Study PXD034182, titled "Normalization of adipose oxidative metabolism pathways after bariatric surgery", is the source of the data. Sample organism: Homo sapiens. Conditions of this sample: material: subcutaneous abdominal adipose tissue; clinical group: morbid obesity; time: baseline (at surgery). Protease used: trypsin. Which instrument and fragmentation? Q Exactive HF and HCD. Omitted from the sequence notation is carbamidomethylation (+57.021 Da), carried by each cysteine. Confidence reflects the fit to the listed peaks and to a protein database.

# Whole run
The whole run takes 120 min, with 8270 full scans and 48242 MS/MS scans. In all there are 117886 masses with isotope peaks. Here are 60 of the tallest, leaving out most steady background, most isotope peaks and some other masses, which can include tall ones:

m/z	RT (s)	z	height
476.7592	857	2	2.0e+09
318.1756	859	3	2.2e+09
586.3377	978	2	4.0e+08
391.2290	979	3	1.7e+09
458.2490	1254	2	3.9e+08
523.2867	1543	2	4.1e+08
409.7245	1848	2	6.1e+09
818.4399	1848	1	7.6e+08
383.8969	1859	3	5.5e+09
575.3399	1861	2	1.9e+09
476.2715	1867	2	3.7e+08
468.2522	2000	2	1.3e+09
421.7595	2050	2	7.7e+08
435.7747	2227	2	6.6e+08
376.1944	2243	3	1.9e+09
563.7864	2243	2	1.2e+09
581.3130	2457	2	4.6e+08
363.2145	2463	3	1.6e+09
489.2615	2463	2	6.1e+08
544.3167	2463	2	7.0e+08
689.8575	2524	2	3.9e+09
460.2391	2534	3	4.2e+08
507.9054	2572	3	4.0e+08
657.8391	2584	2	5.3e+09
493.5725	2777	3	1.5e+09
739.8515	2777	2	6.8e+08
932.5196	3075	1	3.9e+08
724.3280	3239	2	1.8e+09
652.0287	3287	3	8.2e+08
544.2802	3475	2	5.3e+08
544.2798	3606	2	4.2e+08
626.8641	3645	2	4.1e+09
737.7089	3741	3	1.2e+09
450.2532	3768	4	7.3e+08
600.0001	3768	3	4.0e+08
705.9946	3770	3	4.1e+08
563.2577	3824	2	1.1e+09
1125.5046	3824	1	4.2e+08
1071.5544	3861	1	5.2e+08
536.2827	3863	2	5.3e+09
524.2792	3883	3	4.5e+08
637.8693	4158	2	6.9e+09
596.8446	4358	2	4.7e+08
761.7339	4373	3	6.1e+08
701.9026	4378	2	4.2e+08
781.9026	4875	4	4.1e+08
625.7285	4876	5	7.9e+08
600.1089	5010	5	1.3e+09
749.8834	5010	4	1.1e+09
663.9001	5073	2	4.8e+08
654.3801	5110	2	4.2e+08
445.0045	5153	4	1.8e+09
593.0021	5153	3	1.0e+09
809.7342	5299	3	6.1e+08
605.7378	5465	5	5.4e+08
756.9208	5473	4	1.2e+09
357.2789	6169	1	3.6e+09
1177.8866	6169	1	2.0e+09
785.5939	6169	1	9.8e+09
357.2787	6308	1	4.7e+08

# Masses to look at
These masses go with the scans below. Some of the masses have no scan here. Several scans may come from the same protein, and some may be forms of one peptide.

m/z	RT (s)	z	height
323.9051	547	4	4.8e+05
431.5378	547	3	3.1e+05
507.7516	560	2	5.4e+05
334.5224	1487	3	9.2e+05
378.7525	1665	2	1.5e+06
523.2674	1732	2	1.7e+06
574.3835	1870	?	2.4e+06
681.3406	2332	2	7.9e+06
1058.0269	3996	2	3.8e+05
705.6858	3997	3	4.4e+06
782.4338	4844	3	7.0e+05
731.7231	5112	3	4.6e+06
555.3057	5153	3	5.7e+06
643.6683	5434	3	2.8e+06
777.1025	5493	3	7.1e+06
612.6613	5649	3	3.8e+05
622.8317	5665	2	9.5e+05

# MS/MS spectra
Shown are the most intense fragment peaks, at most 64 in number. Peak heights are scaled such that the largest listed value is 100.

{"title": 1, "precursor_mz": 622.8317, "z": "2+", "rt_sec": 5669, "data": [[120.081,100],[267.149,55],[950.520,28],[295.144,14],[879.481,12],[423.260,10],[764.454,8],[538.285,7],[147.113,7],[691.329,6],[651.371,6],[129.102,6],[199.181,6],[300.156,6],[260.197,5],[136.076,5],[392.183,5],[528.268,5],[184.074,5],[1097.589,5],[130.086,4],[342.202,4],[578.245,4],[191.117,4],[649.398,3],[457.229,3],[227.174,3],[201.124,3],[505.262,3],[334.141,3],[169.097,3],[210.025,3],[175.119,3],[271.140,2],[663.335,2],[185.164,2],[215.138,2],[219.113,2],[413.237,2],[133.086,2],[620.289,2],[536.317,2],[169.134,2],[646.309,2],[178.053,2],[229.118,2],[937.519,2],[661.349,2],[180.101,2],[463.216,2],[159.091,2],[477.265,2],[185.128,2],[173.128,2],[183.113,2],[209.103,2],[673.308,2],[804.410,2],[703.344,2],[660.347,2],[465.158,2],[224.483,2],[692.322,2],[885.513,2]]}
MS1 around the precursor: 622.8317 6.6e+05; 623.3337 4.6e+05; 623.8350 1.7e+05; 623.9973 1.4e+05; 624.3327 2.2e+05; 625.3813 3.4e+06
Top hit: FFADLLDYIK 99%
Peaks accounted for:
y1 147.113
y2 260.197
y3 423.260
y4 538.285
y5 651.371
y6 764.454
y7 879.481
y8 950.520
y9 1097.589
b2 295.144
y1-H2O 129.102
y1-NH3 130.086
a2 267.149
FA-CO internal 191.117
LL-CO internal 199.181
DL-CO internal 201.124
FA internal 219.113
LL internal 227.174
DL internal 229.118
ADL internal 300.156
FAD internal 334.141
DLL internal 342.202
LDY internal 392.183
ADLL internal 413.237
DLLD internal 457.229
LLDY internal 505.262
immonium F 120.081
immonium Y 136.076

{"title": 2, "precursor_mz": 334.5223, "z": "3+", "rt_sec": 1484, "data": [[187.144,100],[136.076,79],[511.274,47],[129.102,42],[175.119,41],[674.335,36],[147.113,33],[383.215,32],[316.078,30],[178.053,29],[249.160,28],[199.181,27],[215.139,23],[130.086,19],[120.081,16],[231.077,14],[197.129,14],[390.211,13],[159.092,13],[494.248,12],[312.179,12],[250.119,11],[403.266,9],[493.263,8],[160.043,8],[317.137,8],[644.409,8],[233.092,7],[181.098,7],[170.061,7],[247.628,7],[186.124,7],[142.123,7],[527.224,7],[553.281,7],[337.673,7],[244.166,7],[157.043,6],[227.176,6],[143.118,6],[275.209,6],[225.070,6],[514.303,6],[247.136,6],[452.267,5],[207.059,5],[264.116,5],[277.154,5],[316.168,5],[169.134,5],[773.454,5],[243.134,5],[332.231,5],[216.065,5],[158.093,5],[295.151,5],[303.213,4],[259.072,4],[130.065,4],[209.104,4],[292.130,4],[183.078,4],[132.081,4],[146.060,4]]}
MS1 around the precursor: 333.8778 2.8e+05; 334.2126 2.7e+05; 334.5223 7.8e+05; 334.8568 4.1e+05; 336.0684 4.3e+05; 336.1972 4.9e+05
Top hit: TLLYQAHR 99%
Peaks accounted for:
y1 175.119
y2 312.179
y3 383.215
y4 511.274
y5 674.335
y5(2+) 337.673
b2 215.139
y1-NH3 158.093
y2-NH3 295.151
y4-H2O 493.263
y4-NH3 494.248
y4-NH3(2+) 247.628
b2-H2O 197.129
a2 187.144
LL-CO internal 199.181
AH internal 209.104
LL internal 227.176
LY-CO internal 249.160
LY internal 277.154
YQ internal 292.130
immonium Y 136.076

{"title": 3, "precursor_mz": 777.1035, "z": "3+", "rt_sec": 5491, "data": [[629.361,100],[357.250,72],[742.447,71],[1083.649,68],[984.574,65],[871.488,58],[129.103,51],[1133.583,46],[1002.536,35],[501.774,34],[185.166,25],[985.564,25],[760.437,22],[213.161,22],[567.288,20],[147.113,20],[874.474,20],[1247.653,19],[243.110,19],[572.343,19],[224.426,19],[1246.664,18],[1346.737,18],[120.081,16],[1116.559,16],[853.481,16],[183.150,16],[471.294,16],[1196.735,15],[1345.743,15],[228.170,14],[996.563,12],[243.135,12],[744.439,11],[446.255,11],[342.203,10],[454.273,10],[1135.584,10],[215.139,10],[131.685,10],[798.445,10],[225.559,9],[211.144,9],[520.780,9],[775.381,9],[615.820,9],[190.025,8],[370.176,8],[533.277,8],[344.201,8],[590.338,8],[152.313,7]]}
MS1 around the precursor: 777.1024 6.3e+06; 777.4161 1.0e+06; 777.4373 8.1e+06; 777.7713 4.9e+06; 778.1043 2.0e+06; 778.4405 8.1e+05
Top hit: KVTFNGLNQMIVIELGTNPLK 99%
Peaks accounted for:
y1 147.113
y3 357.250
y4 471.294
y5 572.343
y6 629.361
y7 742.447
y8 871.488
y9 984.574
y10 1083.649
y11 1196.735
b2 228.170
b5 590.338
b7 760.437
b8 874.474
b9 1002.536
b9(2+) 501.774
b10 1133.583
b10(2+) 567.288
b11 1246.664
b12 1345.743
y1-H2O 129.103
y4-NH3 454.273
y8-H2O 853.481
b2-NH3 211.144
b10-NH3 1116.559
IV-CO internal 185.166
IV internal 213.161
IE-CO internal 215.139
NQ internal 243.110
IE internal 243.135
VIE internal 342.203
MIV internal 344.201
GTNP internal 370.176
immonium F 120.081
b12 iso1 1346.737

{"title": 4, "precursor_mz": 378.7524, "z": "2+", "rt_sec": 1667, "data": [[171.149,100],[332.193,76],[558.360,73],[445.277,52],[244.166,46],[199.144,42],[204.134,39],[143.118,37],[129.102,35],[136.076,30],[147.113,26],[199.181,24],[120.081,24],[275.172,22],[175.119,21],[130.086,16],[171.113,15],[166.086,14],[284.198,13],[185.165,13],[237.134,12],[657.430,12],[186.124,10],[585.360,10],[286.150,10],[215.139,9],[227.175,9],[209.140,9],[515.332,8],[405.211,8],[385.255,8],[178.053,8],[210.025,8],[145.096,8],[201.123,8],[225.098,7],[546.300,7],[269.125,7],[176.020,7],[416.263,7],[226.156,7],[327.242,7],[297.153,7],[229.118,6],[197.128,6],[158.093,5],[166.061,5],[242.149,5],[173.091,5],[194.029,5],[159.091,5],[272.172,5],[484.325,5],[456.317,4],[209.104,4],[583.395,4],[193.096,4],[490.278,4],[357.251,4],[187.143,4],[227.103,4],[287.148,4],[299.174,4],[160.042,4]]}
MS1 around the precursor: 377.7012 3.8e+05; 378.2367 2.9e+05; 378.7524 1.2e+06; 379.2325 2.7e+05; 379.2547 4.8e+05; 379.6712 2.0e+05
Top hit: VVIIGAGK 99%
Peaks accounted for:
y1 147.113
y2 204.134
y3 275.172
y4 332.193
y5 445.277
y6 558.360
y7 657.430
b2 199.144
y1-H2O 129.102
y1-NH3 130.086
y2-H2O 186.124
a2 171.149
IG-CO internal 143.118
IG internal 171.113
II-CO internal 199.181
II internal 227.175
IGA internal 242.149
IIG internal 284.198
IGAG internal 299.174

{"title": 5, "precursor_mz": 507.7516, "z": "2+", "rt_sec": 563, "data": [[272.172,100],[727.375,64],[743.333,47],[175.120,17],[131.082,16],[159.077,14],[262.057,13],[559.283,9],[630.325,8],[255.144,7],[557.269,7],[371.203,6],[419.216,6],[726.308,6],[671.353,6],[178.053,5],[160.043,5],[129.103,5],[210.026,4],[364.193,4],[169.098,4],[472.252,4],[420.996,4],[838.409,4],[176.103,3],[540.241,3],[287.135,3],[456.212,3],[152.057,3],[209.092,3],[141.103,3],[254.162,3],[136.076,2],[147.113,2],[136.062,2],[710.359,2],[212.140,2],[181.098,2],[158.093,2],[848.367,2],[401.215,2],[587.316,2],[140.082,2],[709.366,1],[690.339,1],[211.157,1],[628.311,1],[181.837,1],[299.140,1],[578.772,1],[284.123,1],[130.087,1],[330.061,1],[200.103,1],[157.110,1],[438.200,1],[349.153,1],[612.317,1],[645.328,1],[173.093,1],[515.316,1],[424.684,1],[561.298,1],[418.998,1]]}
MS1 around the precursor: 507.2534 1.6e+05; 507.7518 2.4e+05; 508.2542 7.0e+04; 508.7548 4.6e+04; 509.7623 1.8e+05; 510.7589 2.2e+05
Top hit: RVDADADPR 95%
Peaks accounted for:
y1 175.120
y2 272.172
y5(2+) 287.135
b3 371.203
b5 557.269
b6 628.311
b7 743.333
y1-H2O 157.110
y1-NH3 158.093
y2-H2O 254.162
y2-NH3 255.144
b5-NH3 540.241
b7-NH3 726.308
ADP internal 284.123
Likely co-fragmented peptide: SAQPASAEPR (2+, m/z 507.25): b2 159.077, y3 401.215, y4 472.252, y5 559.283, y6 630.325, y7 727.375

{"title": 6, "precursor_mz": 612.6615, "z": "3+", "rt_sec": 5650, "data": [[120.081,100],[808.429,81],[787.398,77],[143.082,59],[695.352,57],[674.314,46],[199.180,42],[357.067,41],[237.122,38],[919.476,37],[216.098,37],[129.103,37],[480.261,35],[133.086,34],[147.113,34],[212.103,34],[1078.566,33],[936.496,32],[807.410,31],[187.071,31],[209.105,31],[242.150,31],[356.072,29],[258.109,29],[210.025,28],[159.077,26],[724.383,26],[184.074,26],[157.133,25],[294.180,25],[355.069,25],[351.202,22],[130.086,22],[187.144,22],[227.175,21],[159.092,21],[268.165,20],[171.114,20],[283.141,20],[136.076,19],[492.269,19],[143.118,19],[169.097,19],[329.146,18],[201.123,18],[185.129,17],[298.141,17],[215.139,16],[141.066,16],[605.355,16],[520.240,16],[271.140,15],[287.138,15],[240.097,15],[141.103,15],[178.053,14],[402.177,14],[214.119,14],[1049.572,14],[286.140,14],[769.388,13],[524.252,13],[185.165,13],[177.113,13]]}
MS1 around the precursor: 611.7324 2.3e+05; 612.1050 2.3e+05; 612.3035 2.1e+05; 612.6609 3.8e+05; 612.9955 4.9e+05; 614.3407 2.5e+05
Top hit: DKFEPGILQLSQWFK 99%
Peaks accounted for:
y1 147.113
y2 294.180
y3 480.261
y5 695.352
y6 808.429
y7 936.496
y8 1049.572
b4 520.240
b6 674.314
b7 787.398
y1-H2O 129.103
y1-NH3 130.086
y7-NH3 919.476
b6-NH3(2+) 329.146
b7-H2O 769.388
PGI internal 268.165
SQW internal 402.177
immonium F 120.081
immonium W 159.092

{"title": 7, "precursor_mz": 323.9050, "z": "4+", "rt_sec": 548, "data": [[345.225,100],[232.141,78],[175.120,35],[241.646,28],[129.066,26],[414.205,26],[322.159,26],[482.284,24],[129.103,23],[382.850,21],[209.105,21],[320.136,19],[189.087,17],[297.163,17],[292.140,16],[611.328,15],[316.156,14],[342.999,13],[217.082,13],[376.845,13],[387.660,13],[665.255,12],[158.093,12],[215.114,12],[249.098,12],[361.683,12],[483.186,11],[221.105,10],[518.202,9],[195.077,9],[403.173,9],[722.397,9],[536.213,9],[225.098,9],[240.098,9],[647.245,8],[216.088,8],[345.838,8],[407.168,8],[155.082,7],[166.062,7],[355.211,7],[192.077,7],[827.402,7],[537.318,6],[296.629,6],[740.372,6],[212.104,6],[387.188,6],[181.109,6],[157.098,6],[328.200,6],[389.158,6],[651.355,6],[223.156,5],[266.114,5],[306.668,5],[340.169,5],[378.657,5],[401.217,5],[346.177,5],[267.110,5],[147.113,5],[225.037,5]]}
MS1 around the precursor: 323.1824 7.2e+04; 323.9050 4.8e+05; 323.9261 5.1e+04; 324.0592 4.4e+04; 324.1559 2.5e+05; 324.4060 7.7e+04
Top hit: EQAHSEEHLGR 99%
Peaks accounted for:
y1 175.120
y2 232.141
y3 345.225
y4 482.284
y4(2+) 241.646
y5 611.328
y6 740.372
y7 827.402
y7(2+) 414.205
y8(3+) 322.159
y9(3+) 345.838
y1-NH3 158.093
y2-NH3 215.114
y3-NH3 328.200
y5-H2O(2+) 297.163
y6-H2O(2+) 361.683
b2-H2O 240.098
b5-NH3 536.213
b6-NH3 665.255
AH-CO internal 181.109
SE-CO internal 189.087
AH internal 209.105
SE internal 217.082
HS internal 225.098
EH-H2O internal 249.098
EH internal 267.110
HSEE internal 483.186

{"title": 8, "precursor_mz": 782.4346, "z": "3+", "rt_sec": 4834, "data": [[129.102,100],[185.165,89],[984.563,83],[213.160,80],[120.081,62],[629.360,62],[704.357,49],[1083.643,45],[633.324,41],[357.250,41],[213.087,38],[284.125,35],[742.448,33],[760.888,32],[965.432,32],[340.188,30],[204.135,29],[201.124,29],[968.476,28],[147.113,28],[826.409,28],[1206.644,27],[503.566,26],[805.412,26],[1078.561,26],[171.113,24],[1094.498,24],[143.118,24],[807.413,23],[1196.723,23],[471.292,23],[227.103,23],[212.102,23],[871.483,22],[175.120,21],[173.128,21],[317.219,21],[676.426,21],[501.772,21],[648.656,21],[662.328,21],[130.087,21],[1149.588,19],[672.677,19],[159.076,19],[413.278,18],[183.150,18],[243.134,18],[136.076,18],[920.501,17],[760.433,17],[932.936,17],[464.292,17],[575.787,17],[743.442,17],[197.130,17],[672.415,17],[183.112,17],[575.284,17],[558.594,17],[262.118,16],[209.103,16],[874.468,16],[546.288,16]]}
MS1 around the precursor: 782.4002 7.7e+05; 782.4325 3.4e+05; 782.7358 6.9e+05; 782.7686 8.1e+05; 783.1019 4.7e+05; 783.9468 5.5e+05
Relative to scan 3, this peptide measures about 15.99 Da heavier. Shared peaks include that scan's y3, y4, y6, y7, y8, y9, y10 and y11. Shifted by that mass, divided by the ion's charge: scan 3's b10 to 1149.588, b10(2+) to 575.284.
Top hit: KVTFNGLNQM(ox)IVIELGTNPLK 99%
Peaks accounted for:
y1 147.113
y3 357.250
y4 471.292
y6 629.360
y7 742.448
y8 871.483
y9 984.563
y10 1083.643
y11 1196.723
b7 760.433
b8 874.468
b9(2+) 501.772
b10 1149.588
b10(2+) 575.284
y1-H2O 129.102
y1-NH3 130.087
immonium F 120.081
b10(2+) iso1 575.787

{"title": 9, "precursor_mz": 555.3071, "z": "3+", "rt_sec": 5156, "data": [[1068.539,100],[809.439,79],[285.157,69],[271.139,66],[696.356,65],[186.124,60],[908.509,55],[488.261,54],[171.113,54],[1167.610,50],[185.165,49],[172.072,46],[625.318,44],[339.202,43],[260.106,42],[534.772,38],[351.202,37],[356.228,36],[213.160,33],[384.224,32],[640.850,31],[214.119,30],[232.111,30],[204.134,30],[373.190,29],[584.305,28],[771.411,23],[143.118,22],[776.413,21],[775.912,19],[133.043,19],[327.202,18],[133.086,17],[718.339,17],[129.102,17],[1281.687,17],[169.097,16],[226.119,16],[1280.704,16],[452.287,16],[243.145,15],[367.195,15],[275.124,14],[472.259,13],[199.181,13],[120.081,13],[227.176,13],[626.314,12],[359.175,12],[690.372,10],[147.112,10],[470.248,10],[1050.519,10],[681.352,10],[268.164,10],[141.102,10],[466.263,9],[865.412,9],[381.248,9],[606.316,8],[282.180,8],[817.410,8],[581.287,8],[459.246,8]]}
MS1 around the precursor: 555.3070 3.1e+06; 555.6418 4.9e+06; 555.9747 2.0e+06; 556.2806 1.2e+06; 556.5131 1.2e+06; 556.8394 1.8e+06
Top hit: QVRLFDM(ox)SGVRLAR 60%
Peaks accounted for:
y10 1167.610
y10(2+) 584.305
y11(2+) 640.850
b9 1050.519
immonium F 120.081

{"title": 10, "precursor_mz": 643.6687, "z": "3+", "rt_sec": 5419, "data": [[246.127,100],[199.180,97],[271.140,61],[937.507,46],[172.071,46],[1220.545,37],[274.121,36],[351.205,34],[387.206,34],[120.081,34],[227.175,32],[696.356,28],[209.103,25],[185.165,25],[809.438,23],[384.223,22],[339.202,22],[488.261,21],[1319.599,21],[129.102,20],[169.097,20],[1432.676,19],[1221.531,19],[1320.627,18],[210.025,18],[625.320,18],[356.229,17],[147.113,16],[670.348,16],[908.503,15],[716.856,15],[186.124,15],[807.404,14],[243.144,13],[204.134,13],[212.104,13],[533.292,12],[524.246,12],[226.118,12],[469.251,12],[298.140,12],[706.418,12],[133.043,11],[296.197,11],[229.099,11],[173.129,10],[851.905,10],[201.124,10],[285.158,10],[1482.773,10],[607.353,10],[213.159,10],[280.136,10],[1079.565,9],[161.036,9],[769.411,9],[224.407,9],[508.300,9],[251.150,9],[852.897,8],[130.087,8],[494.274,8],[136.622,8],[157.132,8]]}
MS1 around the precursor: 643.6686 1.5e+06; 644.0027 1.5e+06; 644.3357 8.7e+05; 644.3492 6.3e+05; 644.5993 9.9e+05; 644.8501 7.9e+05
Top hit: CILLTSELGFDAAINYK isolated at M+1 35%
Peaks accounted for:
y1 147.113
b2 274.121
b3 387.206
b12 1320.627
y1-H2O 129.102
y1-NH3 130.087
b6-H2O 670.348
a1 133.043
a2 246.127
immonium F 120.081

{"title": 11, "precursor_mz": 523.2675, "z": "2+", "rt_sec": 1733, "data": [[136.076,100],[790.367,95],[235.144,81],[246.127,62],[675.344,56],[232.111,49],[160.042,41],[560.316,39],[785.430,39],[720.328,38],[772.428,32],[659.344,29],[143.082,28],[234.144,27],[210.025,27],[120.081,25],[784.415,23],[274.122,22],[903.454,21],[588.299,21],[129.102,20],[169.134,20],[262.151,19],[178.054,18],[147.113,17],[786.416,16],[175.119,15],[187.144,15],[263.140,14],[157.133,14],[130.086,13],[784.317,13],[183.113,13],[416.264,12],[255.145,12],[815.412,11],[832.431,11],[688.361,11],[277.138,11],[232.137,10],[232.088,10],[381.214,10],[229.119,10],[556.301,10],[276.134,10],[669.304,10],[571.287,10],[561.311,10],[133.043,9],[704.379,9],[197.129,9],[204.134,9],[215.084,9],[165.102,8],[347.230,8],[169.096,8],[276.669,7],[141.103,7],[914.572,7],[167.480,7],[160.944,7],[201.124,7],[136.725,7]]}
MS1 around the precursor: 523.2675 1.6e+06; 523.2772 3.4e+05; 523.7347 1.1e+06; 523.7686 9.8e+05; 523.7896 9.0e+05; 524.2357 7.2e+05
Top hit: AALDDGSALGR 99%
Peaks accounted for:
y1 175.119
y4 416.264
y6 560.316
y7 675.344
y8 790.367
y9 903.454
b2 143.082

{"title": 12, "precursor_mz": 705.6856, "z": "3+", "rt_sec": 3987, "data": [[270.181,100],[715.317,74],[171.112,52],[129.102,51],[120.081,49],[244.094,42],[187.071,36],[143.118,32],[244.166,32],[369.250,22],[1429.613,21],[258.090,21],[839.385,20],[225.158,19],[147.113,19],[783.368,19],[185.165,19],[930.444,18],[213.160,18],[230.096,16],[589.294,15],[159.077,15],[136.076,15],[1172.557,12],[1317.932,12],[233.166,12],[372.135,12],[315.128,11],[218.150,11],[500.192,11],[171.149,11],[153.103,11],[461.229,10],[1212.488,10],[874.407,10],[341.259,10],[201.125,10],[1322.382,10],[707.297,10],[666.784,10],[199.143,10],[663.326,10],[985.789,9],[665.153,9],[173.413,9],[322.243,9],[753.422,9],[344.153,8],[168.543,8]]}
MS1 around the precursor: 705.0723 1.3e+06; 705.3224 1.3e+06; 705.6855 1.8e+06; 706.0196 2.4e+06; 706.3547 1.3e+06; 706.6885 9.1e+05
Top hit: GLVVLGFPCNQFGHQENAK 99%
Peaks accounted for:
y1 147.113
y2 218.150
y4 461.229
y5 589.294
y7 783.368
y8 930.444
y10 1172.557
y11(2+) 666.784
y12 1429.613
y12(2+) 715.317
b2 171.112
b3 270.181
b4 369.250
y1-H2O 129.102
y2-NH3 201.125
b2-H2O 153.103
a2 143.118
VV-CO internal 171.149
LV-CO internal 185.165
VV internal 199.143
LV internal 213.160
PC-CO internal 230.096
EN internal 244.094
PC internal 258.090
ENA internal 315.128
PCN internal 372.135
PCNQ internal 500.192
immonium F 120.081

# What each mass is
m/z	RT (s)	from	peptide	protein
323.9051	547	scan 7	EQAHSEEHLGR	MAPT
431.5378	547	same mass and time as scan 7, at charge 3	EQAHSEEHLGR	MAPT
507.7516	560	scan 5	RVDADADPR	CD14
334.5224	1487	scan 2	TLLYQAHR	GANAB
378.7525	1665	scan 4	VVIIGAGK	GANAB
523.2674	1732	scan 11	AALDDGSALGR	TYMP
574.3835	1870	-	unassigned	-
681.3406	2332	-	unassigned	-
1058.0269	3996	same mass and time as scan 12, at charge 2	GLVVLGFPCNQFGHQENAK	GPX1
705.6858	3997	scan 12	GLVVLGFPCNQFGHQENAK	GPX1
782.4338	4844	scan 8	KVTFNGLNQM(ox)IVIELGTNPLK	DCN
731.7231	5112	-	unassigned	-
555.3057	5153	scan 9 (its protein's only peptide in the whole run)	QVRLFDM(ox)SGVRLAR (uncertain)	WDR37, if the peptide is right (rests on one peptide)
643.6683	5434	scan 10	CILLTSELGFDAAINYK isolated at M+1 (only a guess)	PTGR2, if the peptide is right
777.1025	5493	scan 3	KVTFNGLNQMIVIELGTNPLK	DCN
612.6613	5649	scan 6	DKFEPGILQLSQWFK	PTGR2
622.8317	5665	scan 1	FFADLLDYIK	HPRT1

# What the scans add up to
- Scans 2 and 4: 2 peptides of Neutral alpha-glucosidase AB (GANAB, Q14697). These scans cover residues 713-720 and 892-899 of its 944 residues.